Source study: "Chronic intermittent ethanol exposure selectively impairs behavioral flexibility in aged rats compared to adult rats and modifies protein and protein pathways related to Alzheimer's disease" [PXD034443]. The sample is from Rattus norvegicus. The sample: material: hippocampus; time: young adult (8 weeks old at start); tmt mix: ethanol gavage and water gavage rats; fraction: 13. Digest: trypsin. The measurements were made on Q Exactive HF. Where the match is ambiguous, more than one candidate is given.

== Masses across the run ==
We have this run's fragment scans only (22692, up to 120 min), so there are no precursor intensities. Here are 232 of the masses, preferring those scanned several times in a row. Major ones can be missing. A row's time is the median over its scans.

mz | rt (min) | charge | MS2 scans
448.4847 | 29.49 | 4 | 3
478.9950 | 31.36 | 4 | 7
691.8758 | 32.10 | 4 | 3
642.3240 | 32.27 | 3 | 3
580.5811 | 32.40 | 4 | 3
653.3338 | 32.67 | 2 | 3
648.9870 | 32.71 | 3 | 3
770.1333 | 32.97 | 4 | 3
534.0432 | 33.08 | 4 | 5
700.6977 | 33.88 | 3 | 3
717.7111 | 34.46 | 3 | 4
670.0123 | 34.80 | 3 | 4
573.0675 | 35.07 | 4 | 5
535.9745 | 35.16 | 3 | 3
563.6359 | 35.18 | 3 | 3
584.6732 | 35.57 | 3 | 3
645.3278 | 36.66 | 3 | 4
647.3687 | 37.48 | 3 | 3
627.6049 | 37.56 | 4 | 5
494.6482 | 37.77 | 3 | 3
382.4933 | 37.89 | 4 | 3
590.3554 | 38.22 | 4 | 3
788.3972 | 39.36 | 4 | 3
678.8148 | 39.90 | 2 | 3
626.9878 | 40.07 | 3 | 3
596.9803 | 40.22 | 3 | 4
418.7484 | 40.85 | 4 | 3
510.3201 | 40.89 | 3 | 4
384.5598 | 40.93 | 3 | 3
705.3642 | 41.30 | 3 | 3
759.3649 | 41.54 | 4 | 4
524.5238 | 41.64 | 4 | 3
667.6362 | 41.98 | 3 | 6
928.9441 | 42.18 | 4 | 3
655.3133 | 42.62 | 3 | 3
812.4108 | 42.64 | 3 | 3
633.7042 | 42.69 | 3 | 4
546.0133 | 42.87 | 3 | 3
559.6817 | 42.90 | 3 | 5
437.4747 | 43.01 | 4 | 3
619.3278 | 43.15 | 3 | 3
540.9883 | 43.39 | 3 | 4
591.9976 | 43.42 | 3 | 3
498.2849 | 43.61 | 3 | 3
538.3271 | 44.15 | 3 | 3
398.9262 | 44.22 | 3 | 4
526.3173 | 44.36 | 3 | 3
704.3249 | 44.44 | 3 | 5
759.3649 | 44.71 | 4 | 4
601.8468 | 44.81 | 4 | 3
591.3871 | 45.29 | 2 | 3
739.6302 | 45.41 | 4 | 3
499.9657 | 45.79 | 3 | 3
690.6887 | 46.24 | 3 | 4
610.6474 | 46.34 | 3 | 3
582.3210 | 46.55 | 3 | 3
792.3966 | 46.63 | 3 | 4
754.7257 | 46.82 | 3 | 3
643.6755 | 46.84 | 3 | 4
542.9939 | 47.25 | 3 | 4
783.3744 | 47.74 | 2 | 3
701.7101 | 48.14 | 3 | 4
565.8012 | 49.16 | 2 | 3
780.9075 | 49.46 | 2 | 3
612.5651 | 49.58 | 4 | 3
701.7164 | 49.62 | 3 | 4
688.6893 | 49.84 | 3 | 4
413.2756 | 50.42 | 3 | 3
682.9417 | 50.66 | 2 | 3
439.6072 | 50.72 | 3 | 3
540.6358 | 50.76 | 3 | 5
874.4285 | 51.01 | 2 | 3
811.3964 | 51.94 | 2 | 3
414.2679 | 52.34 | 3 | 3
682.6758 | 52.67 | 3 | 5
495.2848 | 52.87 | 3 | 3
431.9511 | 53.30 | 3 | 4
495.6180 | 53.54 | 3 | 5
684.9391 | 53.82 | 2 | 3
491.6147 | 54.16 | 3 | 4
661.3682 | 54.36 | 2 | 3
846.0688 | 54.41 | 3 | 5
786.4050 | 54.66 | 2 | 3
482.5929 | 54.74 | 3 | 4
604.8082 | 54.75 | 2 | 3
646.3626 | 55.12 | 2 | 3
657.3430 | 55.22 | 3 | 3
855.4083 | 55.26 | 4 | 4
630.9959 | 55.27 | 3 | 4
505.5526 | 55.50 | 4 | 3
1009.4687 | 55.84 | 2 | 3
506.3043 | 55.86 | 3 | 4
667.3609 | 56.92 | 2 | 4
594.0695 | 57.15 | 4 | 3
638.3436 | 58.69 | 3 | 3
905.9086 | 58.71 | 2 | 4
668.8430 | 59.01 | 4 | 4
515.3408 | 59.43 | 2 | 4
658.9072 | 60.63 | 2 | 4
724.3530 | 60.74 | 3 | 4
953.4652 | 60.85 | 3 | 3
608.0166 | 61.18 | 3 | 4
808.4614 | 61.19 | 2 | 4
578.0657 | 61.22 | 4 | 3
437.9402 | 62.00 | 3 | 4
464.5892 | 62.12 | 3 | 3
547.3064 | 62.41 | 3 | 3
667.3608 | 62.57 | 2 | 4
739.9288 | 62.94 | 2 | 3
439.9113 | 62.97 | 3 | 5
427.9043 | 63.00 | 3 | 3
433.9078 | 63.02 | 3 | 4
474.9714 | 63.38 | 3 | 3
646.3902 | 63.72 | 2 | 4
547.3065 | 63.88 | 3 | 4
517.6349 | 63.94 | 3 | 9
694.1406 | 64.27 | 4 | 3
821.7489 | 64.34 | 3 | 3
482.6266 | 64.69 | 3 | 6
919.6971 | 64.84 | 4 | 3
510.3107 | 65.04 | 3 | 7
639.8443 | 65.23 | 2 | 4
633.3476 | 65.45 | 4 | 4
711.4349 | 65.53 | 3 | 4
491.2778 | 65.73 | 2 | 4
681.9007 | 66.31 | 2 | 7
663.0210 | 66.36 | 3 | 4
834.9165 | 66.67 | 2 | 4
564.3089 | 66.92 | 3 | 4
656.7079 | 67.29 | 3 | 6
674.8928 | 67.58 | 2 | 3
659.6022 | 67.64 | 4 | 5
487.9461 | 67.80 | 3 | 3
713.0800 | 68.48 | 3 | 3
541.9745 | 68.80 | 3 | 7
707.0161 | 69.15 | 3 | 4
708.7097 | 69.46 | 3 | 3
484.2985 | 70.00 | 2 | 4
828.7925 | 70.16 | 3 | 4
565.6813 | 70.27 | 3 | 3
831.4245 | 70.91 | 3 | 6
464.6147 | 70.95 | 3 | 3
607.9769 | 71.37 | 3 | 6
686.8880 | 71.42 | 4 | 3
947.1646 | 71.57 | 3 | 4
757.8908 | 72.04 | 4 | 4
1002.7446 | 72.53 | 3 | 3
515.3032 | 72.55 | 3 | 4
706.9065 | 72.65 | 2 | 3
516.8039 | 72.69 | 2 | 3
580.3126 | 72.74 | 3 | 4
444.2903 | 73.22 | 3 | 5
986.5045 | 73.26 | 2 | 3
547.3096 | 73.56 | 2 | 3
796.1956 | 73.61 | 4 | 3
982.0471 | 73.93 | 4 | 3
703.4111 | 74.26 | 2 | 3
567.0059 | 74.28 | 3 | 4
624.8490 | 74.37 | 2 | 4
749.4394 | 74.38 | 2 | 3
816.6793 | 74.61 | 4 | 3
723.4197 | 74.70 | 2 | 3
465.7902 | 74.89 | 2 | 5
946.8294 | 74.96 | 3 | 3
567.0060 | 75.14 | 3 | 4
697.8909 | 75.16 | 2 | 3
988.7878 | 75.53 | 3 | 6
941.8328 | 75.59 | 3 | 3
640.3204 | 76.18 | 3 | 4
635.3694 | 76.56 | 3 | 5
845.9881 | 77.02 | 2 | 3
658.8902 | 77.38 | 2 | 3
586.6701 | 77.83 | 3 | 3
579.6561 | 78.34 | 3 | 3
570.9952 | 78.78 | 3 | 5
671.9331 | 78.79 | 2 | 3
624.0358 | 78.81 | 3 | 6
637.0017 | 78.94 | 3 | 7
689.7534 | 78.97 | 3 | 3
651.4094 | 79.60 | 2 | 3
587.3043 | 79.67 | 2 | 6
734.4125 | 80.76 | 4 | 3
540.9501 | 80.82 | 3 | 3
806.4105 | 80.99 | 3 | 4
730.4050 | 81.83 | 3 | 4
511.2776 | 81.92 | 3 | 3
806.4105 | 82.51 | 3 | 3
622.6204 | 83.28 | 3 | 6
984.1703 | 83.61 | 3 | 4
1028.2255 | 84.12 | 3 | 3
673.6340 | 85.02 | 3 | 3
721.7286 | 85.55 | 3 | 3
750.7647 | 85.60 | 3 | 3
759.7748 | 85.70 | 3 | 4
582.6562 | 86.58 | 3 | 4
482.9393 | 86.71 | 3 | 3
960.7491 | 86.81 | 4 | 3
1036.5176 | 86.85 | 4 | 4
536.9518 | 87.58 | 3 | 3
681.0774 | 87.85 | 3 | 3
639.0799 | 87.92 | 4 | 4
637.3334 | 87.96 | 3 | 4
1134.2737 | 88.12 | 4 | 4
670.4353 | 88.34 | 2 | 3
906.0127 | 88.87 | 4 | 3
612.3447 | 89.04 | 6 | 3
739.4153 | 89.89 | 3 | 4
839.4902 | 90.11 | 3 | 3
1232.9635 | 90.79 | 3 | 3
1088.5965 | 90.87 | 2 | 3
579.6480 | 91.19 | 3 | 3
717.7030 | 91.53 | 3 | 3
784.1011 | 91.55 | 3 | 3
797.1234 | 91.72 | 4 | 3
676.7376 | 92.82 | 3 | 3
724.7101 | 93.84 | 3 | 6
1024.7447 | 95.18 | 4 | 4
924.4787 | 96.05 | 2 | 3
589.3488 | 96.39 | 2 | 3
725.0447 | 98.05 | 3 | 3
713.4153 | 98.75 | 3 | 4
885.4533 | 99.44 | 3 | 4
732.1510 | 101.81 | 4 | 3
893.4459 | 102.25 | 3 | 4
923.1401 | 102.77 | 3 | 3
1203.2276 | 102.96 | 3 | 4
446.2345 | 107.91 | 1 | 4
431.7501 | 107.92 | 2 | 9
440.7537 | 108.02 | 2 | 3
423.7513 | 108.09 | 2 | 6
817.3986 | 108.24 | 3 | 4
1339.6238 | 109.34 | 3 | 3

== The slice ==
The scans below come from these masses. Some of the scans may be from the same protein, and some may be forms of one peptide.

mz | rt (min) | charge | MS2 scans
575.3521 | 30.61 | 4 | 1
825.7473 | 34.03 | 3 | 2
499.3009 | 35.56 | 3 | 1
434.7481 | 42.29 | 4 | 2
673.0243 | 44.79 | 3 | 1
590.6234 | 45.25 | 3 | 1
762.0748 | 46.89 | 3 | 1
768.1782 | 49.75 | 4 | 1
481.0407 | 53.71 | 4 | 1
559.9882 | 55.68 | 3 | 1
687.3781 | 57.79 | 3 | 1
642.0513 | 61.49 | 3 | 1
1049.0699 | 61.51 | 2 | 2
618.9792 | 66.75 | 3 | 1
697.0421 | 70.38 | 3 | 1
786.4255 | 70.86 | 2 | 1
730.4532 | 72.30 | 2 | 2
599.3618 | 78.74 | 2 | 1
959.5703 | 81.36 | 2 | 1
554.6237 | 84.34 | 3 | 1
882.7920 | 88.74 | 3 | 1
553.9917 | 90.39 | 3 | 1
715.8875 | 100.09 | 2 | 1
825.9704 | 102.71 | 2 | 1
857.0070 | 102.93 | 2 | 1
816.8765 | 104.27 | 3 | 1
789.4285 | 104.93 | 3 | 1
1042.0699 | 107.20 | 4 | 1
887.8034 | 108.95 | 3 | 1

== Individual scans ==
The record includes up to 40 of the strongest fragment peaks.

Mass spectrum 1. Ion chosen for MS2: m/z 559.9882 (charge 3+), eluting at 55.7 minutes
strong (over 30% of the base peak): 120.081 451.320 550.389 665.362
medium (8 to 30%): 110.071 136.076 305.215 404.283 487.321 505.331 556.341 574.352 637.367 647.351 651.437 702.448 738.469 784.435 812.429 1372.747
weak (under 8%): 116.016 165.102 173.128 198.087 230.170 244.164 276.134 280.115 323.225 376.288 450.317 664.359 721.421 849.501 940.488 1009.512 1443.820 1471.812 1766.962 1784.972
Likeliest peptide: (+304.21)-VTC(+57.02)FQSTVK(+304.21)
Estimated confidence: confident
Peak identities:
| m/z | ion |
|---|---|
| 451.32 | y1 |
| 550.39 | y2 |
| 651.44 | y3 |
| 738.47 | y4 |
| 404.28 | b1 |
| 505.33 | b2 |
| 665.36 | b3 |
| 812.43 | b4 |
| 940.49 | b5 |
| 849.50 | y5-NH3 |
| 487.32 | b2-H2O |
| 647.35 | b3-H2O |
| 1009.51 | b6-H2O |
| 376.29 | a1 |
| 637.37 | a3 |
| 784.44 | a4 |
| 276.13 | int(FQ) |
| 120.08 | immonium F |
| 305.22 | whole tag |

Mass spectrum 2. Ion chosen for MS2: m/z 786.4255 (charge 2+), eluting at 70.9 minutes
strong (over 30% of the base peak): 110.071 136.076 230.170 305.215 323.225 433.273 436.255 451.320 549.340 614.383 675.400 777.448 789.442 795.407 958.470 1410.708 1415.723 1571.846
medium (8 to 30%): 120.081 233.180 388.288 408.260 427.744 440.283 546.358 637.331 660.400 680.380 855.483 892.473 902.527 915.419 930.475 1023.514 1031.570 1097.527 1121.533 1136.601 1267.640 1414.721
Likeliest peptide: (+304.21)-MIMDYYK(+304.21)
Estimated confidence: confident
Peak identities:
| m/z | ion |
|---|---|
| 451.32 | y1 |
| 614.38 | y2 |
| 777.45 | y3 |
| 892.47 | y4 |
| 1023.51 | y5 |
| 1136.60 | y6 |
| 436.26 | b1 |
| 549.34 | b2 |
| 680.38 | b3 |
| 795.41 | b4 |
| 958.47 | b5 |
| 1121.53 | b6 |
| 408.26 | a1 |
| 930.48 | a5 |
| 1571.85 | p |
| 136.08 | immonium Y |
| 305.22 | whole tag |

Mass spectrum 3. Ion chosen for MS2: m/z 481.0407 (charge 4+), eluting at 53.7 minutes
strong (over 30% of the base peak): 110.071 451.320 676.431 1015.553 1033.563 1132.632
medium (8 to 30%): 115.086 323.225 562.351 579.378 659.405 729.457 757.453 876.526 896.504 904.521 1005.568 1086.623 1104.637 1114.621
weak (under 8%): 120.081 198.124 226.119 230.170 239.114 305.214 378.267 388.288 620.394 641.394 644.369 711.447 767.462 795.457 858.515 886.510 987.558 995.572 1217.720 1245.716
Likeliest peptide: (+304.21)-HTTIFEVLPQK(+304.21)
Estimated confidence: confident
Peak identities:
| m/z | ion |
|---|---|
| 451.32 | y1 |
| 579.38 | y2 |
| 676.43 | y3 |
| 644.37 | b3 |
| 757.45 | b4 |
| 904.52 | b5 |
| 1033.56 | b6 |
| 1132.63 | b7 |
| 1245.72 | b8 |
| 562.35 | y2-NH3 |
| 659.41 | y3-NH3 |
| 886.51 | b5-H2O |
| 1015.55 | b6-H2O |
| 1114.62 | b7-H2O |
| 729.46 | a4 |
| 876.53 | a5 |
| 1005.57 | a6 |
| 1104.64 | a7 |
| 1217.72 | a8 |
| 198.12 | int(PQ-CO) |
| 226.12 | int(PQ) |
| 110.07 | immonium H |
| 120.08 | immonium F |
| 305.21 | whole tag |

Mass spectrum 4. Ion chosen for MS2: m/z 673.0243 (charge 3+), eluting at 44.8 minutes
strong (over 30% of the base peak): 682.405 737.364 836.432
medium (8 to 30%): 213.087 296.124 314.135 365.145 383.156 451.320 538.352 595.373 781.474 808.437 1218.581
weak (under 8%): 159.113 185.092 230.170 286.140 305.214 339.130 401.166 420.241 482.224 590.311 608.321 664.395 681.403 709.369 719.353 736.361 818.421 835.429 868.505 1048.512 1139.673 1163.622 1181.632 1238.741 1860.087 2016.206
Likeliest peptide: (+304.21)-DSTEVPDTSVSGSK(+304.21)
Estimated confidence: confident
Peak identities:
| m/z | ion |
|---|---|
| 451.32 | y1 |
| 538.35 | y2 |
| 595.37 | y3 |
| 682.41 | y4 |
| 781.47 | y5 |
| 868.51 | y6 |
| 1181.63 | y9 |
| 420.24 | b1 |
| 608.32 | b3 |
| 737.36 | b4 |
| 836.43 | b5 |
| 1048.51 | b7 |
| 664.40 | y4-H2O |
| 1163.62 | y9-H2O |
| 590.31 | b3-H2O |
| 719.35 | b4-H2O |
| 818.42 | b5-H2O |
| 1218.58 | b9-H2O |
| 709.37 | a4 |
| 808.44 | a5 |
| 185.09 | int(PD-CO) |
| 213.09 | int(PD) |
| 296.12 | int(PDT-H2O) |
| 314.14 | int(PDT) |
| 401.17 | int(PDTS) |
| 305.21 | whole tag |

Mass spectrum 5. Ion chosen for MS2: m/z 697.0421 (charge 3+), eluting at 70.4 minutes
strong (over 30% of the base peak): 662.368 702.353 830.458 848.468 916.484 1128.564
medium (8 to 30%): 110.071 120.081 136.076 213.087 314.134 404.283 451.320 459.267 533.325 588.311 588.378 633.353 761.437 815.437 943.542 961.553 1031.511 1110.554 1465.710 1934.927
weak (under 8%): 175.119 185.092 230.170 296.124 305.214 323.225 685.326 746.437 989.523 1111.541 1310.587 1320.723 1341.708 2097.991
Likeliest peptide: (+304.21)-VEEVSLPDTINEGQVR
Estimated confidence: confident
Peak identities:
| m/z | ion |
|---|---|
| 175.12 | y1 |
| 459.27 | y4 |
| 588.31 | y5 |
| 702.35 | y6 |
| 815.44 | y7 |
| 916.48 | y8 |
| 1031.51 | y9 |
| 1128.56 | y10 |
| 404.28 | b1 |
| 533.33 | b2 |
| 662.37 | b3 |
| 761.44 | b4 |
| 848.47 | b5 |
| 961.55 | b6 |
| 685.33 | y6-NH3 |
| 1110.55 | y10-H2O |
| 1111.54 | y10-NH3 |
| 830.46 | b5-H2O |
| 943.54 | b6-H2O |
| 185.09 | int(PD-CO) |
| 213.09 | int(PD) |
| 296.12 | int(PDT-H2O) |
| 314.13 | int(PDT) |
| 305.21 | whole tag |

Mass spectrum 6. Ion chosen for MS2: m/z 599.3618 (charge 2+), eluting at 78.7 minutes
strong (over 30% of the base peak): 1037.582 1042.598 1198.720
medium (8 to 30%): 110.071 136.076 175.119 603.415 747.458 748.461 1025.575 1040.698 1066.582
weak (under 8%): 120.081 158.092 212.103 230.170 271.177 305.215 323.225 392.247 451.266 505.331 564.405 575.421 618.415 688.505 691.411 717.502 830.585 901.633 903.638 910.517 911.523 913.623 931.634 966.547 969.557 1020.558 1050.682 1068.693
Likeliest peptide: (+304.21)-SILEYLR
Estimated confidence: probable
Other contenders: (+304.21)-SLLEYIR (unlikely)
Peak identities, taking the likeliest candidate:
| m/z | ion |
|---|---|
| 175.12 | y1 |
| 451.27 | y3 |
| 392.25 | b1 |
| 505.33 | b2 |
| 618.42 | b3 |
| 747.46 | b4 |
| 910.52 | b5 |
| 158.09 | y1-NH3 |
| 271.18 | y2-NH3 |
| 136.08 | immonium Y |
| 305.22 | whole tag |

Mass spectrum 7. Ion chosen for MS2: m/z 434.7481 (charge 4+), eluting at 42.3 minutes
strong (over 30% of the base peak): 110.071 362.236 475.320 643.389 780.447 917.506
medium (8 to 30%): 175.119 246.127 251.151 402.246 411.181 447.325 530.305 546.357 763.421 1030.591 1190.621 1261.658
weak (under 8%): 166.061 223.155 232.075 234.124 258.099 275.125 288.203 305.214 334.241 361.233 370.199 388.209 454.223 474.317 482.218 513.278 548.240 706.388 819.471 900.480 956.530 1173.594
Likeliest peptide: (+304.21)-GLAC(+57.02)LHHLQNLR
Estimated confidence: confident
Peak identities:
| m/z | ion |
|---|---|
| 175.12 | y1 |
| 288.20 | y2 |
| 402.25 | y3 |
| 530.31 | y4 |
| 643.39 | y5 |
| 780.45 | y6 |
| 917.51 | y7 |
| 1030.59 | y8 |
| 1190.62 | y9 |
| 1261.66 | y10 |
| 362.24 | b1 |
| 475.32 | b2 |
| 546.36 | b3 |
| 706.39 | b4 |
| 819.47 | b5 |
| 956.53 | b6 |
| 513.28 | y4-NH3 |
| 763.42 | y6-NH3 |
| 900.48 | y7-NH3 |
| 1173.59 | y9-NH3 |
| 334.24 | a1 |
| 447.33 | a2 |
| 223.16 | int(LH-CO) |
| 232.08 | int(AC(+57.02)) |
| 251.15 | int(LH) |
| 275.13 | int(HH) |
| 388.21 | int(LHH) |
| 411.18 | int(C(+57.02)LH) |
| 482.22 | int(AC(+57.02)LH) |
| 548.24 | int(C(+57.02)LHH) |
| 110.07 | immonium H |
| 305.21 | whole tag |

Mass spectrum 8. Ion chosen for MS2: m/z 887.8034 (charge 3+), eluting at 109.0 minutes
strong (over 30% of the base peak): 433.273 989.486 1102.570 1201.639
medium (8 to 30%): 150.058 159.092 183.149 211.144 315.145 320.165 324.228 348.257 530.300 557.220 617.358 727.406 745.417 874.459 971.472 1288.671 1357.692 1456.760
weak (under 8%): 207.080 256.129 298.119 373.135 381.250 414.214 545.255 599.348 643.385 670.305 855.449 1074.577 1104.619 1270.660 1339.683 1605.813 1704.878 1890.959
Likeliest peptide: (+304.21)-QPSQEDLVSSVMVWQIPLLGM
Estimated confidence: confident
Peak identities:
| m/z | ion |
|---|---|
| 150.06 | y1 |
| 207.08 | y2 |
| 320.17 | y3 |
| 530.30 | y5 |
| 643.39 | y6 |
| 433.27 | b1 |
| 617.36 | b3 |
| 745.42 | b4 |
| 874.46 | b5 |
| 989.49 | b6 |
| 1102.57 | b7 |
| 1201.64 | b8 |
| 1288.67 | b9 |
| 1605.81 | b12 |
| 1704.88 | b13 |
| 1890.96 | b14 |
| 599.35 | b3-H2O |
| 727.41 | b4-H2O |
| 971.47 | b6-H2O |
| 1270.66 | b9-H2O |
| 1357.69 | b10-H2O |
| 1456.76 | b11-H2O |
| 1074.58 | a7 |
| 183.15 | int(IP-CO) |
| 211.14 | int(IP) |
| 315.15 | int(WQ) |
| 324.23 | int(IPL) |
| 373.14 | int(QED) |
| 381.25 | int(PLLG) |
| 414.21 | int(VWQ) |
| 545.26 | int(MVWQ) |
| 557.22 | int(PSQED) |
| 670.31 | int(PSQEDL) |
| 159.09 | immonium W |

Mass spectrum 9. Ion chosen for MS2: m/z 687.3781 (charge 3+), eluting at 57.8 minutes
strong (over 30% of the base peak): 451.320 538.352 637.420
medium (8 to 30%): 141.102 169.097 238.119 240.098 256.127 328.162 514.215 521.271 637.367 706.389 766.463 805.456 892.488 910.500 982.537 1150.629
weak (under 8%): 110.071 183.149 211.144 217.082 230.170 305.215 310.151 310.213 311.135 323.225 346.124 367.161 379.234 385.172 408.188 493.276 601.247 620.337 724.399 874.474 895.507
Likeliest peptide: QQAPLVSVSPASEEVSK(+304.21)
Estimated confidence: confident
Peak identities:
| m/z | ion |
|---|---|
| 451.32 | y1 |
| 538.35 | y2 |
| 637.42 | y3 |
| 766.46 | y4 |
| 895.51 | y5 |
| 982.54 | y6 |
| 1150.63 | y8 |
| 328.16 | b3 |
| 637.37 | b6 |
| 724.40 | b7 |
| 910.50 | b9 |
| 310.21 | y3-H2O²⁺ |
| 240.10 | b2-NH3 |
| 310.15 | b3-H2O |
| 311.14 | b3-NH3 |
| 408.19 | b4-NH3 |
| 521.27 | b5-NH3 |
| 620.34 | b6-NH3 |
| 706.39 | b7-H2O |
| 805.46 | b8-H2O |
| 892.49 | b9-H2O |
| 141.10 | int(AP-CO) |
| 169.10 | int(AP) |
| 183.15 | int(PL-CO) |
| 211.14 | int(PL) |
| 217.08 | int(SE) |
| 238.12 | int(SPA-H2O) |
| 256.13 | int(SPA) |
| 346.12 | int(SEE) |
| 385.17 | int(PASE) |
| 514.22 | int(PASEE) |
| 305.22 | whole tag |

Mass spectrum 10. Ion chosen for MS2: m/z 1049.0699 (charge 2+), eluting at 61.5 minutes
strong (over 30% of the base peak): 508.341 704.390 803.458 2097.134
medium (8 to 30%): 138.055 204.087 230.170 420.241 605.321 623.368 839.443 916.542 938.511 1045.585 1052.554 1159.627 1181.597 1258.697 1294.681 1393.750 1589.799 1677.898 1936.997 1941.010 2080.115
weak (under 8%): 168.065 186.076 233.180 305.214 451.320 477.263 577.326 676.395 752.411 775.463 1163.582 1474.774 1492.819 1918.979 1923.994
Likeliest peptide: (+304.21)-DGQVVLENVSEDGK(+304.21)
Estimated confidence: confident
Peak identities:
| m/z | ion |
|---|---|
| 451.32 | y1 |
| 508.34 | y2 |
| 623.37 | y3 |
| 752.41 | y4 |
| 839.44 | y5 |
| 938.51 | y6 |
| 1052.55 | y7 |
| 1181.60 | y8 |
| 1294.68 | y9 |
| 1393.75 | y10 |
| 1492.82 | y11 |
| 1677.90 | y13 |
| 420.24 | b1 |
| 477.26 | b2 |
| 605.32 | b3 |
| 704.39 | b4 |
| 803.46 | b5 |
| 916.54 | b6 |
| 1045.59 | b7 |
| 1159.63 | b8 |
| 1258.70 | b9 |
| 1474.77 | b11 |
| 1589.80 | b12 |
| 1163.58 | y8-H2O |
| 577.33 | a3 |
| 676.40 | a4 |
| 775.46 | a5 |
| 2097.13 | p |
| 305.21 | whole tag |

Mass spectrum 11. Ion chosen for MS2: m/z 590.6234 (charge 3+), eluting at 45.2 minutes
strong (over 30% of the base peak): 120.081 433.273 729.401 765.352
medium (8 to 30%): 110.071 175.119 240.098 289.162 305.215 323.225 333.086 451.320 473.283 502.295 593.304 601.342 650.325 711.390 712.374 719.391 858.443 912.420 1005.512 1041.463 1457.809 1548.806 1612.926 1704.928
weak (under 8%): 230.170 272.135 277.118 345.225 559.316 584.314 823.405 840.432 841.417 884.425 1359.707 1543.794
Likeliest peptide: (+304.21)-QC(+57.02)GDFEQQLANR
Estimated confidence: confident
Peak identities:
| m/z | ion |
|---|---|
| 175.12 | y1 |
| 289.16 | y2 |
| 473.28 | y4 |
| 601.34 | y5 |
| 729.40 | y6 |
| 858.44 | y7 |
| 1005.51 | y8 |
| 433.27 | b1 |
| 593.30 | b2 |
| 650.33 | b3 |
| 765.35 | b4 |
| 912.42 | b5 |
| 1041.46 | b6 |
| 272.14 | y2-NH3 |
| 584.31 | y5-NH3 |
| 712.37 | y6-NH3 |
| 840.43 | y7-H2O |
| 841.42 | y7-NH3 |
| 884.43 | a5 |
| 277.12 | int(FE) |
| 333.09 | int(C(+57.02)GD) |
| 120.08 | immonium F |
| 305.22 | whole tag |

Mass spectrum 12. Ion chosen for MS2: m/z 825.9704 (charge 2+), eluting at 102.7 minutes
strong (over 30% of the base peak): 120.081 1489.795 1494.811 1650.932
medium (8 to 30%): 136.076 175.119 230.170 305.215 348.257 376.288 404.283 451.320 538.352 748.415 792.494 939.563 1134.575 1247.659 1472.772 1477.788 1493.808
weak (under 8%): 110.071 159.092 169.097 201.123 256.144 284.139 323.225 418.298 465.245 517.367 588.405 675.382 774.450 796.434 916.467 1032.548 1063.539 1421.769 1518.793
Likeliest peptide: (+304.21)-VIAFGFLNYFR
Estimated confidence: confident
Peak identities:
| m/z | ion |
|---|---|
| 175.12 | y1 |
| 916.47 | y7 |
| 1063.54 | y8 |
| 1134.58 | y9 |
| 1247.66 | y10 |
| 404.28 | b1 |
| 517.37 | b2 |
| 588.41 | b3 |
| 792.49 | b5 |
| 939.56 | b6 |
| 376.29 | a1 |
| 1650.93 | p |
| 120.08 | immonium F |
| 136.08 | immonium Y |
| 305.22 | whole tag |

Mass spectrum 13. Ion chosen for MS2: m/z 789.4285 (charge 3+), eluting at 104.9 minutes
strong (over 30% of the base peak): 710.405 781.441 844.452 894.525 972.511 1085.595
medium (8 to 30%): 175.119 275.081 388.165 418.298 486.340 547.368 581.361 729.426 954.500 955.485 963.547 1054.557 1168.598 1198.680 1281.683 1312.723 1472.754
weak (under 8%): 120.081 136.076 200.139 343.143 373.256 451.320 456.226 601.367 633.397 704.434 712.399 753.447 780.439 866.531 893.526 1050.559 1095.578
Likeliest peptide: (+304.21)-LYEAIC(+57.02)NLLQDQDLVVR
Estimated confidence: confident
Peak identities:
| m/z | ion |
|---|---|
| 175.12 | y1 |
| 373.26 | y3 |
| 486.34 | y4 |
| 601.37 | y5 |
| 729.43 | y6 |
| 844.45 | y7 |
| 972.51 | y8 |
| 1085.60 | y9 |
| 1198.68 | y10 |
| 1312.72 | y11 |
| 1472.75 | y12 |
| 418.30 | b1 |
| 581.36 | b2 |
| 710.41 | b3 |
| 781.44 | b4 |
| 894.53 | b5 |
| 1054.56 | b6 |
| 1168.60 | b7 |
| 1281.68 | b8 |
| 712.40 | y6-NH3 |
| 954.50 | y8-H2O |
| 955.49 | y8-NH3 |
| 753.45 | a4 |
| 866.53 | a5 |
| 275.08 | int(C(+57.02)N) |
| 388.17 | int(IC(+57.02)N) |
| 136.08 | immonium Y |

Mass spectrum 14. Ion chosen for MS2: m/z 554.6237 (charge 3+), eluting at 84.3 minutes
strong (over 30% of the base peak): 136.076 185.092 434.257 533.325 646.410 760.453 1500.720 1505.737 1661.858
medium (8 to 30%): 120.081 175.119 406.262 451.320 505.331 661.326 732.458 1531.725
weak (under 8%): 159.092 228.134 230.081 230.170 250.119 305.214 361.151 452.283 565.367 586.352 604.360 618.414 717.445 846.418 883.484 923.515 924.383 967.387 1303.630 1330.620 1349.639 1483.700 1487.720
Likeliest peptide: (+304.21)-FLIWDTAGQER, carrying a sodium ion in place of a proton (+21.982 Da) at an undetermined site
Estimated confidence: possible
Peak identities:
| m/z | ion |
|---|---|
| 175.12 | y1 |
| 661.33 | y6 |
| 452.28 | b1 |
| 565.37 | b2 |
| 967.39 | y8-NH3 |
| 1661.86 | p |
| 120.08 | immonium F |
| 159.09 | immonium W |
| 305.21 | whole tag |

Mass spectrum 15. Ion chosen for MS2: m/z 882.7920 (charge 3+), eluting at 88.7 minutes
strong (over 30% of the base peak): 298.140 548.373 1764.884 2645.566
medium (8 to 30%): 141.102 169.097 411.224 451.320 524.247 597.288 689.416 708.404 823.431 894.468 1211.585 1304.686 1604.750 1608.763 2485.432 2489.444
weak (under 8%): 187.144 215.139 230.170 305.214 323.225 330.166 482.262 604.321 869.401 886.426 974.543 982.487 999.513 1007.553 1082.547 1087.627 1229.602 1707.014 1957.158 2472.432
Likeliest peptide: TLDLSNNQLTEIPAELADC(+57.02)PK(+304.21)
Estimated confidence: confident
Peak identities:
| m/z | ion |
|---|---|
| 451.32 | y1 |
| 548.37 | y2 |
| 708.40 | y3 |
| 823.43 | y4 |
| 894.47 | y5 |
| 1007.55 | y6 |
| 604.32 | y8²⁺ |
| 1304.69 | y9 |
| 215.14 | b2 |
| 330.17 | b3 |
| 886.43 | b8 |
| 999.51 | b9 |
| 1229.60 | b11 |
| 869.40 | b8-NH3 |
| 982.49 | b9-NH3 |
| 1082.55 | b10-H2O |
| 1211.59 | b11-H2O |
| 187.14 | a2 |
| 141.10 | int(PA-CO) |
| 169.10 | int(PA) |
| 298.14 | int(PAE) |
| 411.22 | int(EIPA) |
| 482.26 | int(PAELA) |
| 597.29 | int(PAELAD) |
| 305.21 | whole tag |

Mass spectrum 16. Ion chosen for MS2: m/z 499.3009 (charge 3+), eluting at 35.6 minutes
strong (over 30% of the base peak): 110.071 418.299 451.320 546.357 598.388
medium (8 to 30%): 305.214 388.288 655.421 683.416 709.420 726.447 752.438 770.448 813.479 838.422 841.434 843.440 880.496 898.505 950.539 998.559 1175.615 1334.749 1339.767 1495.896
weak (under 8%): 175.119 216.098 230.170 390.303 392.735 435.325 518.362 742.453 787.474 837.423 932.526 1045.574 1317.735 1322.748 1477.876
Likeliest peptide: (+304.21)-LQHSQFK(+304.21)
Estimated confidence: confident
Peak identities:
| m/z | ion |
|---|---|
| 451.32 | y1 |
| 598.39 | y2 |
| 726.45 | y3 |
| 813.48 | y4 |
| 950.54 | y5 |
| 418.30 | b1 |
| 546.36 | b2 |
| 683.42 | b3 |
| 770.45 | b4 |
| 898.51 | b5 |
| 1045.57 | b6 |
| 709.42 | y3-NH3 |
| 932.53 | y5-H2O |
| 752.44 | b4-H2O |
| 880.50 | b5-H2O |
| 390.30 | a1 |
| 518.36 | a2 |
| 655.42 | a3 |
| 742.45 | a4 |
| 1495.90 | p |
| 216.10 | int(SQ) |
| 110.07 | immonium H |
| 305.21 | whole tag |

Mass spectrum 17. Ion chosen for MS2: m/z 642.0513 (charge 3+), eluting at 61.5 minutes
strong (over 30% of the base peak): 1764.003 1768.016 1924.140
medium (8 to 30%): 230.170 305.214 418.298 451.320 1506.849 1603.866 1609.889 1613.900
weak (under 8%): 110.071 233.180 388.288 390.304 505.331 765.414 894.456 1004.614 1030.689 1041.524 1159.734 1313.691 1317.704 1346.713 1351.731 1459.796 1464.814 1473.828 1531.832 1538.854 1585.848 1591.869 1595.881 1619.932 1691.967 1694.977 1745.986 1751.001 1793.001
Likeliest peptide: (+304.21)-LSMEEFK(+304.21)K(+304.21)
Estimated confidence: confident
Peak identities:
| m/z | ion |
|---|---|
| 451.32 | y1 |
| 1030.69 | y3 |
| 1159.73 | y4 |
| 1506.85 | y7 |
| 418.30 | b1 |
| 505.33 | b2 |
| 765.41 | b4 |
| 894.46 | b5 |
| 1041.52 | b6 |
| 1473.83 | b7 |
| 390.30 | a1 |
| 1924.14 | p |
| 305.21 | whole tag |

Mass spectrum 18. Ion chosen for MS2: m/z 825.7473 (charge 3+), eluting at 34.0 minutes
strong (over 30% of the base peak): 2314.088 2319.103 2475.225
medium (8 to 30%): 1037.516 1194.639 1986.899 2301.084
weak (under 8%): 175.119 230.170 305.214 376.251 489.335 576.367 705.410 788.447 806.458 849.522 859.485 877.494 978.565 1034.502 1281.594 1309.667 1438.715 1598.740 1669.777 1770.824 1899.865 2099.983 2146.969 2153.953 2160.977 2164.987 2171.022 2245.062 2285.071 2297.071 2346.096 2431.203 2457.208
Likeliest peptide: (+304.21)-ALSETAC(+57.02)EDSEENK(+304.21)QR
Estimated confidence: confident
Peak identities:
| m/z | ion |
|---|---|
| 175.12 | y1 |
| 849.52 | y4 |
| 978.57 | y5 |
| 1194.64 | y7 |
| 1309.67 | y8 |
| 1438.72 | y9 |
| 1598.74 | y10 |
| 1669.78 | y11 |
| 1770.82 | y12 |
| 1899.87 | y13 |
| 1986.90 | y14 |
| 2099.98 | y15 |
| 376.25 | b1 |
| 489.34 | b2 |
| 576.37 | b3 |
| 705.41 | b4 |
| 806.46 | b5 |
| 877.49 | b6 |
| 1037.52 | b7 |
| 1281.59 | b9 |
| 788.45 | b5-H2O |
| 859.49 | b6-H2O |
| 2475.23 | p |
| 305.21 | whole tag |

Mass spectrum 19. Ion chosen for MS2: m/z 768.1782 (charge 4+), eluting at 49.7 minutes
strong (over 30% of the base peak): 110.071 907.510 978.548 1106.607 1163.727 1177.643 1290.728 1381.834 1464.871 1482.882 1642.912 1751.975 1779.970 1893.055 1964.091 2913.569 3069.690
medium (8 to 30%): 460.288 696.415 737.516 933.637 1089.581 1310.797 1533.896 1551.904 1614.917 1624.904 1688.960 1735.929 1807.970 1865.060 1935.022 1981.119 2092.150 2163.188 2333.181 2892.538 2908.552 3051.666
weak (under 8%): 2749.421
Likeliest peptide: (+304.21)-K(+304.21)PVTEFATC(+57.02)HLAQAPNHVVVSR
Estimated confidence: confident
Peak identities:
| m/z | ion |
|---|---|
| 460.29 | y4 |
| 696.42 | y6 |
| 907.51 | y8 |
| 978.55 | y9 |
| 1106.61 | y10 |
| 1177.64 | y11 |
| 1290.73 | y12 |
| 2333.18 | y21 |
| 737.52 | b1 |
| 933.64 | b3 |
| 1163.73 | b5 |
| 1310.80 | b6 |
| 1381.83 | b7 |
| 1482.88 | b8 |
| 1642.91 | b9 |
| 1779.97 | b10 |
| 1893.06 | b11 |
| 1964.09 | b12 |
| 2092.15 | b13 |
| 2163.19 | b14 |
| 1089.58 | y10-NH3 |
| 1464.87 | b8-H2O |
| 1624.90 | b9-H2O |
| 1614.92 | a9 |
| 1751.98 | a10 |
| 1865.06 | a11 |
| 3069.69 | p |
| 110.07 | immonium H |

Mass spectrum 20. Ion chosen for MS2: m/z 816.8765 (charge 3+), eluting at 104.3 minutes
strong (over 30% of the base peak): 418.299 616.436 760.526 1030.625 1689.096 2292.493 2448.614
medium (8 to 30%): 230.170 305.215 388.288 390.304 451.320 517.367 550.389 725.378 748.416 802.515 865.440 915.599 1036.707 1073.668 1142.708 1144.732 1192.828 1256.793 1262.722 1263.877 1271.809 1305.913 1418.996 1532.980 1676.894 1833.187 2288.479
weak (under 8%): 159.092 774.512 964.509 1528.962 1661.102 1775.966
Likeliest peptide: (+304.21)-IVVWLDLLK(+304.21)PIVK(+304.21)
Estimated confidence: confident
Peak identities:
| m/z | ion |
|---|---|
| 451.32 | y1 |
| 550.39 | y2 |
| 760.53 | y4 |
| 1192.83 | y5 |
| 1305.91 | y6 |
| 1419.00 | y7 |
| 1833.19 | y10 |
| 418.30 | b1 |
| 517.37 | b2 |
| 616.44 | b3 |
| 802.52 | b4 |
| 915.60 | b5 |
| 1030.63 | b6 |
| 1256.79 | b8 |
| 1689.10 | b9 |
| 390.30 | a1 |
| 1661.10 | a9 |
| 2448.61 | p |
| 159.09 | immonium W |
| 305.22 | whole tag |

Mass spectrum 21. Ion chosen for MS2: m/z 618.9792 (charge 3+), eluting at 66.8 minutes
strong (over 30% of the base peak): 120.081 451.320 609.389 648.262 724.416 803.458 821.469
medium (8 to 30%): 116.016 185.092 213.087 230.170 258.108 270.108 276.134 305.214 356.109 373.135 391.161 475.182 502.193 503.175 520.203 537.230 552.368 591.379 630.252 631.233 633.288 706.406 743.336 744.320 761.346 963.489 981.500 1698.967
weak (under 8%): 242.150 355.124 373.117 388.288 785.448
Likeliest peptide: QEDFQLLC(+57.02)PDGTK(+304.21)
Estimated confidence: confident
Peak identities:
| m/z | ion |
|---|---|
| 451.32 | y1 |
| 552.37 | y2 |
| 609.39 | y3 |
| 724.42 | y4 |
| 821.47 | y5 |
| 981.50 | y6 |
| 258.11 | b2 |
| 373.14 | b3 |
| 520.20 | b4 |
| 648.26 | b5 |
| 761.35 | b6 |
| 591.38 | y3-H2O |
| 706.41 | y4-H2O |
| 803.46 | y5-H2O |
| 963.49 | y6-H2O |
| 355.12 | b3-H2O |
| 356.11 | b3-NH3 |
| 502.19 | b4-H2O |
| 503.18 | b4-NH3 |
| 630.25 | b5-H2O |
| 631.23 | b5-NH3 |
| 743.34 | b6-H2O |
| 744.32 | b6-NH3 |
| 185.09 | int(PD-CO) |
| 213.09 | int(PD) |
| 242.15 | int(QL) |
| 270.11 | int(PDG) |
| 276.13 | int(FQ) |
| 373.12 | int(C(+57.02)PD) |
| 391.16 | int(DFQ) |
| 120.08 | immonium F |
| 305.21 | whole tag |

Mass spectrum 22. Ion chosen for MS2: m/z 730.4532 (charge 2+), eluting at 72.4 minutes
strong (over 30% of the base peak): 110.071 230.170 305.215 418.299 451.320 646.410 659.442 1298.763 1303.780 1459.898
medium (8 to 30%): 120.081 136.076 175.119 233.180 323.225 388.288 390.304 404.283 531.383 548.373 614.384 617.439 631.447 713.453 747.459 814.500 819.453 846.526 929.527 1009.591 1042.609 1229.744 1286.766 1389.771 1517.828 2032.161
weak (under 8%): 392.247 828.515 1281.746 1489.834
Likeliest peptide: (+304.21)-LLDTVYK(+304.21)
Estimated confidence: confident
Peak identities:
| m/z | ion |
|---|---|
| 451.32 | y1 |
| 614.38 | y2 |
| 713.45 | y3 |
| 814.50 | y4 |
| 929.53 | y5 |
| 1042.61 | y6 |
| 418.30 | b1 |
| 531.38 | b2 |
| 646.41 | b3 |
| 747.46 | b4 |
| 846.53 | b5 |
| 1009.59 | b6 |
| 828.52 | b5-H2O |
| 390.30 | a1 |
| 1459.90 | p |
| 136.08 | immonium Y |
| 305.22 | whole tag |

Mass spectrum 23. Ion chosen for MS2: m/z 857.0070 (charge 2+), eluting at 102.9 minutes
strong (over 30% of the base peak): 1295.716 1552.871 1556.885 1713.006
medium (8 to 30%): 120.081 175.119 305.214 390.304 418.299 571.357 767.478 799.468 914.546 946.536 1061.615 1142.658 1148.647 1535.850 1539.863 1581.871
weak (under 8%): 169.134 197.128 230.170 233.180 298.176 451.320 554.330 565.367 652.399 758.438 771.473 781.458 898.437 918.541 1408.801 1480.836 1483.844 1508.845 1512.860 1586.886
Likeliest peptide: (+304.21)-IFSFFPVPVTVR
Estimated confidence: confident
Peak identities:
| m/z | ion |
|---|---|
| 175.12 | y1 |
| 571.36 | y5 |
| 767.48 | y7 |
| 914.55 | y8 |
| 1061.62 | y9 |
| 1148.65 | y10 |
| 1295.72 | y11 |
| 418.30 | b1 |
| 565.37 | b2 |
| 652.40 | b3 |
| 799.47 | b4 |
| 946.54 | b5 |
| 1142.66 | b7 |
| 554.33 | y5-NH3 |
| 781.46 | b4-H2O |
| 390.30 | a1 |
| 771.47 | a4 |
| 918.54 | a5 |
| 1713.01 | p |
| 298.18 | int(PVT) |
| 120.08 | immonium F |
| 305.21 | whole tag |

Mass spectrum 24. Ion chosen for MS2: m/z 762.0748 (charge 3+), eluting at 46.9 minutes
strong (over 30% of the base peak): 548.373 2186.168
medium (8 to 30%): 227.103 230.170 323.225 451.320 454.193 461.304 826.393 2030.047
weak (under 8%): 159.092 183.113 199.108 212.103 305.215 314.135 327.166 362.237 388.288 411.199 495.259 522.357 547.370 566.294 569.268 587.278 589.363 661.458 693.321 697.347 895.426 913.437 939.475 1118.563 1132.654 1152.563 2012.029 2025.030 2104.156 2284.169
Likeliest peptide: AASAAGASPAASPAAPESGTIPK(+304.21)
Estimated confidence: probable
Peak identities:
| m/z | ion |
|---|---|
| 451.32 | y1 |
| 548.37 | y2 |
| 661.46 | y3 |
| 1132.65 | y8 |
| 587.28 | b8 |
| 913.44 | b12 |
| 1152.56 | b15 |
| 212.10 | b3-H2O |
| 411.20 | b6-H2O |
| 569.27 | b8-H2O |
| 895.43 | b12-H2O |
| 199.11 | int(PE-CO) |
| 227.10 | int(PE) |
| 314.14 | int(PES) |
| 327.17 | int(ASPA) |
| 495.26 | int(PAASPA) |
| 305.22 | whole tag |

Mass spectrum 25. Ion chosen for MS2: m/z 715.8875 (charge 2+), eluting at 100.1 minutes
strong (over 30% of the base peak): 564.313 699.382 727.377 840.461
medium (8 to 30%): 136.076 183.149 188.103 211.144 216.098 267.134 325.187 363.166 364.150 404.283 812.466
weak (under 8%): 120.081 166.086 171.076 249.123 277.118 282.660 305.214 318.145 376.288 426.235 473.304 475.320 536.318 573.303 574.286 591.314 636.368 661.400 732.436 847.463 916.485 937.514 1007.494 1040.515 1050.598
Likeliest peptide: (+304.21)-VC(+57.02)YLPLNTF
Estimated confidence: confident
Peak identities:
| m/z | ion |
|---|---|
| 166.09 | y1 |
| 267.13 | y2 |
| 591.31 | y5 |
| 404.28 | b1 |
| 564.31 | b2 |
| 727.38 | b3 |
| 840.46 | b4 |
| 937.51 | b5 |
| 1050.60 | b6 |
| 249.12 | y2-H2O |
| 363.17 | y3-H2O |
| 364.15 | y3-NH3 |
| 573.30 | y5-H2O |
| 574.29 | y5-NH3 |
| 376.29 | a1 |
| 536.32 | a2 |
| 699.38 | a3 |
| 812.47 | a4 |
| 183.15 | int(LP-CO) |
| 188.10 | int(NT-CO) |
| 211.14 | int(LP) |
| 216.10 | int(NT) |
| 325.19 | int(PLN) |
| 426.24 | int(PLNT) |
| 120.08 | immonium F |
| 136.08 | immonium Y |
| 305.21 | whole tag |

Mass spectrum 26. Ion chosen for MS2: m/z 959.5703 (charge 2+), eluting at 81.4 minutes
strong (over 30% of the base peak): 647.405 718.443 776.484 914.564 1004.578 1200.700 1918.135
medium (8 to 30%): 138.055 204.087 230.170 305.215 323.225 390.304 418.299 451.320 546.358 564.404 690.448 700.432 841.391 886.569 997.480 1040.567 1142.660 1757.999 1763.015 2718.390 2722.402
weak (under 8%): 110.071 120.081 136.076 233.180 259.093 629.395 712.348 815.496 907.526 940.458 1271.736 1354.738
Likeliest peptide: (+304.21)-LQTAPVPMPDLK(+304.21)
Estimated confidence: confident
Peak identities:
| m/z | ion |
|---|---|
| 451.32 | y1 |
| 564.40 | y2 |
| 776.48 | y4 |
| 907.53 | y5 |
| 1004.58 | y6 |
| 1200.70 | y8 |
| 1271.74 | y9 |
| 418.30 | b1 |
| 546.36 | b2 |
| 647.41 | b3 |
| 718.44 | b4 |
| 815.50 | b5 |
| 914.56 | b6 |
| 1142.66 | b8 |
| 1354.74 | b10 |
| 629.40 | b3-H2O |
| 700.43 | b4-H2O |
| 390.30 | a1 |
| 690.45 | a4 |
| 886.57 | a6 |
| 1918.14 | p |
| 305.22 | whole tag |

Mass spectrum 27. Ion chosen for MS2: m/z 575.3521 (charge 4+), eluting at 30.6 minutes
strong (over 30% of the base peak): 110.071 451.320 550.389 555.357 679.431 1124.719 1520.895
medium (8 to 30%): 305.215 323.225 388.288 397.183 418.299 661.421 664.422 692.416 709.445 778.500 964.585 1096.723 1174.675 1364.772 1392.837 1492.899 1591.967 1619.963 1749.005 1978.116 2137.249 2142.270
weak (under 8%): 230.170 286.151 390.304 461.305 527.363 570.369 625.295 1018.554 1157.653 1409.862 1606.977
Likeliest peptide: (+304.21)-IHHK(+304.21)PGGGQVEVK(+304.21)
Estimated confidence: confident
Peak identities:
| m/z | ion |
|---|---|
| 451.32 | y1 |
| 550.39 | y2 |
| 679.43 | y3 |
| 778.50 | y4 |
| 1174.68 | y9 |
| 1606.98 | y10 |
| 418.30 | b1 |
| 555.36 | b2 |
| 692.42 | b3 |
| 1124.72 | b4 |
| 1392.84 | b8 |
| 1520.90 | b9 |
| 1619.96 | b10 |
| 1749.01 | b11 |
| 661.42 | y3-H2O |
| 1157.65 | y9-NH3 |
| 390.30 | a1 |
| 527.36 | a2 |
| 664.42 | a3 |
| 1096.72 | a4 |
| 1492.90 | a9 |
| 1591.97 | a10 |
| 397.18 | int(PGGGQ) |
| 570.37 | int(HK(+304.21)) |
| 110.07 | immonium H |
| 305.22 | whole tag |

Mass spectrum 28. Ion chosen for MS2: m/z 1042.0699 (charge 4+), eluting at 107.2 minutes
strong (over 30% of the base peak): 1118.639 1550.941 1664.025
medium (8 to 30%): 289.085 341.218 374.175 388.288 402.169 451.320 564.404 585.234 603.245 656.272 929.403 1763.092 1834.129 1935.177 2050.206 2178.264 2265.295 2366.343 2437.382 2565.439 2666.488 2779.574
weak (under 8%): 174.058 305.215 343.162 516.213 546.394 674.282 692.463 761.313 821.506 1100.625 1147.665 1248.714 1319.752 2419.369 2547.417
Likeliest peptide: (+42.01)-MDLNSASSVVLQVLTQATSQDTAVLK(+304.21)PAEEQLK(+304.21)
Estimated confidence: confident
Peak identities:
| m/z | ion |
|---|---|
| 451.32 | y1 |
| 564.40 | y2 |
| 692.46 | y3 |
| 821.51 | y4 |
| 1118.64 | y7 |
| 1550.94 | y8 |
| 1664.03 | y9 |
| 1763.09 | y10 |
| 1834.13 | y11 |
| 1935.18 | y12 |
| 2050.21 | y13 |
| 2178.26 | y14 |
| 2265.30 | y15 |
| 2366.34 | y16 |
| 2437.38 | y17 |
| 2565.44 | y18 |
| 2666.49 | y19 |
| 2779.57 | y20 |
| 174.06 | b1 |
| 289.09 | b2 |
| 402.17 | b3 |
| 516.21 | b4 |
| 603.25 | b5 |
| 674.28 | b6 |
| 761.31 | b7 |
| 546.39 | y2-H2O |
| 1100.63 | y7-H2O |
| 2419.37 | y17-H2O |
| 2547.42 | y18-H2O |
| 585.23 | b5-H2O |
| 656.27 | b6-H2O |
| 929.40 | b9-H2O |
| 374.18 | a3 |
| 341.22 | int(VLQ) |
| 343.16 | int(DLN) |
| 305.22 | whole tag |

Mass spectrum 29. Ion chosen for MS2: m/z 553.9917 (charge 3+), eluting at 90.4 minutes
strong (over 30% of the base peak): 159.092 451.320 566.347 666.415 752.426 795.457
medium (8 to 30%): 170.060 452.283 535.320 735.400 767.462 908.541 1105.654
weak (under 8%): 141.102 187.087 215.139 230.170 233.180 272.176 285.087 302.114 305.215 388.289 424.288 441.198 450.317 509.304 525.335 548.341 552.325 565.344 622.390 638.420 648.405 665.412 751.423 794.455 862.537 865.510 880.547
Likeliest peptide: (+304.21)-FTLEIWDK(+304.21)
Estimated confidence: confident
Peak identities:
| m/z | ion |
|---|---|
| 451.32 | y1 |
| 566.35 | y2 |
| 752.43 | y3 |
| 865.51 | y4 |
| 452.28 | b1 |
| 666.42 | b3 |
| 795.46 | b4 |
| 908.54 | b5 |
| 548.34 | y2-H2O |
| 735.40 | y3-NH3 |
| 535.32 | b2-H2O |
| 648.41 | b3-H2O |
| 424.29 | a1 |
| 525.34 | a2 |
| 638.42 | a3 |
| 767.46 | a4 |
| 880.55 | a5 |
| 215.14 | int(TL) |
| 302.11 | int(WD) |
| 159.09 | immonium W |
| 305.22 | whole tag |

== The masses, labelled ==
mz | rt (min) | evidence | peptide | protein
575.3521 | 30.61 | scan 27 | (+304.21)-IHHK(+304.21)PGGGQVEVK(+304.21) | Mapt
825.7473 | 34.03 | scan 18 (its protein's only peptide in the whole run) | (+304.21)-ALSETAC(+57.02)EDSEENK(+304.21)QR | Lrrc8d (rests on one peptide)
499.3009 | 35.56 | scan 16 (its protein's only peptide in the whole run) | (+304.21)-LQHSQFK(+304.21) | Plxnb1 (rests on one peptide)
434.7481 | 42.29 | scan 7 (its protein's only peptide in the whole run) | (+304.21)-GLAC(+57.02)LHHLQNLR | Dmac2 (rests on one peptide)
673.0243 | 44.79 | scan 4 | (+304.21)-DSTEVPDTSVSGSK(+304.21) | Mia3
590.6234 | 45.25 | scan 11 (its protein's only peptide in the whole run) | (+304.21)-QC(+57.02)GDFEQQLANR | Cog7 (rests on one peptide)
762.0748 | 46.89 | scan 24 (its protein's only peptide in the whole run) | AASAAGASPAASPAAPESGTIPK(+304.21) | Agps (rests on one peptide)
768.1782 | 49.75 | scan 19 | (+304.21)-K(+304.21)PVTEFATC(+57.02)HLAQAPNHVVVSR | Tf
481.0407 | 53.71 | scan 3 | (+304.21)-HTTIFEVLPQK(+304.21) | Tf
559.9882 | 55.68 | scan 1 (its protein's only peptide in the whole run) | (+304.21)-VTC(+57.02)FQSTVK(+304.21) | Wdr41 (rests on one peptide)
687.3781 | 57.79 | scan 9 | QQAPLVSVSPASEEVSK(+304.21) | Arfgef1
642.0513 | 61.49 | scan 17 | (+304.21)-LSMEEFK(+304.21)K(+304.21) | Ncald
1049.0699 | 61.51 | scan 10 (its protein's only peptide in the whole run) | (+304.21)-DGQVVLENVSEDGK(+304.21) | Renbp (rests on one peptide)
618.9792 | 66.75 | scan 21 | QEDFQLLC(+57.02)PDGTK(+304.21) | Tf
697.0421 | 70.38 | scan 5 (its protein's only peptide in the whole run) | (+304.21)-VEEVSLPDTINEGQVR | Ptgr2 (rests on one peptide)
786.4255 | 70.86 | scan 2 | (+304.21)-MIMDYYK(+304.21) | Cacna1e
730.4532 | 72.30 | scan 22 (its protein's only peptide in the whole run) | (+304.21)-LLDTVYK(+304.21) | Plxna3 (rests on one peptide)
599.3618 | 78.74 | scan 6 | (+304.21)-SILEYLR | Lrrc47
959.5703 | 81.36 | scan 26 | (+304.21)-LQTAPVPMPDLK(+304.21) | Mapt
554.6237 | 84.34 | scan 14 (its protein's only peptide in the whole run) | (+304.21)-FLIWDTAGQER with a sodium ion in place of a proton (+21.982 Da) (unlocalised) (only a guess) | Rab31, if the peptide is right (rests on one peptide)
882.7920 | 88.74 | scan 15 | TLDLSNNQLTEIPAELADC(+57.02)PK(+304.21) | Lrrc47
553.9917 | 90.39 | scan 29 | (+304.21)-FTLEIWDK(+304.21) | Arfgef1
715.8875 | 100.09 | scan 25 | (+304.21)-VC(+57.02)YLPLNTF | Farp1
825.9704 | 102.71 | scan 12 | (+304.21)-VIAFGFLNYFR | Cacna1e
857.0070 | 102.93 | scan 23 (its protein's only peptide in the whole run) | (+304.21)-IFSFFPVPVTVR | Ankh (rests on one peptide)
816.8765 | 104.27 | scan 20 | (+304.21)-IVVWLDLLK(+304.21)PIVK(+304.21) | Farp1
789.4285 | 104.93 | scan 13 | (+304.21)-LYEAIC(+57.02)NLLQDQDLVVR | Ipo11
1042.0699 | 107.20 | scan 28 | (+42.01)-MDLNSASSVVLQVLTQATSQDTAVLK(+304.21)PAEEQLK(+304.21) | Ipo11
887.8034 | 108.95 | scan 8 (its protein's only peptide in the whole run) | (+304.21)-QPSQEDLVSSVMVWQIPLLGM | Arhgef10 (rests on one peptide)

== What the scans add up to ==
- Scans 2 and 12: 2 peptides of Voltage-dependent R-type calcium channel subunit alpha-1E (Cacna1e, Q07652). These scans cover residues 1481-1491 and 1825-1831 of its 2222 residues.
- Scans 3, 19 and 21: 3 peptides of Serotransferrin (Tf, P12346). These scans cover residues 226-236 and 575-609 of its 698 residues.
- Scans 6 and 15: 2 peptides of Leucine rich repeat containing 47 (Lrrc47, F1LT49). These scans cover residues 228-248 and 275-281 of its 601 residues.
- Scans 9 and 29: 2 peptides of Brefeldin A-inhibited guanine nucleotide-exchange protein 1 (Arfgef1, D4A631). These scans cover residues 1512-1519 and 1582-1598 of its 1846 residues.
- Scans 13 and 28: 2 peptides of Importin N-terminal domain-containing protein (Ipo11, A0ABK0LEZ4). These scans cover residues 1-33 and 516-532 of its 984 residues.
- Scans 20 and 25: 2 peptides of FERM, ARHGEF and pleckstrin domain-containing protein 1 (Farp1, F1LYQ8). These scans cover residues 91-103 and 677-685 of its 1049 residues.
- Scans 26 and 27: 2 peptides of Microtubule-associated protein tau (Mapt, P19332). These scans cover residues 554-565 and 639-651 of its 752 residues.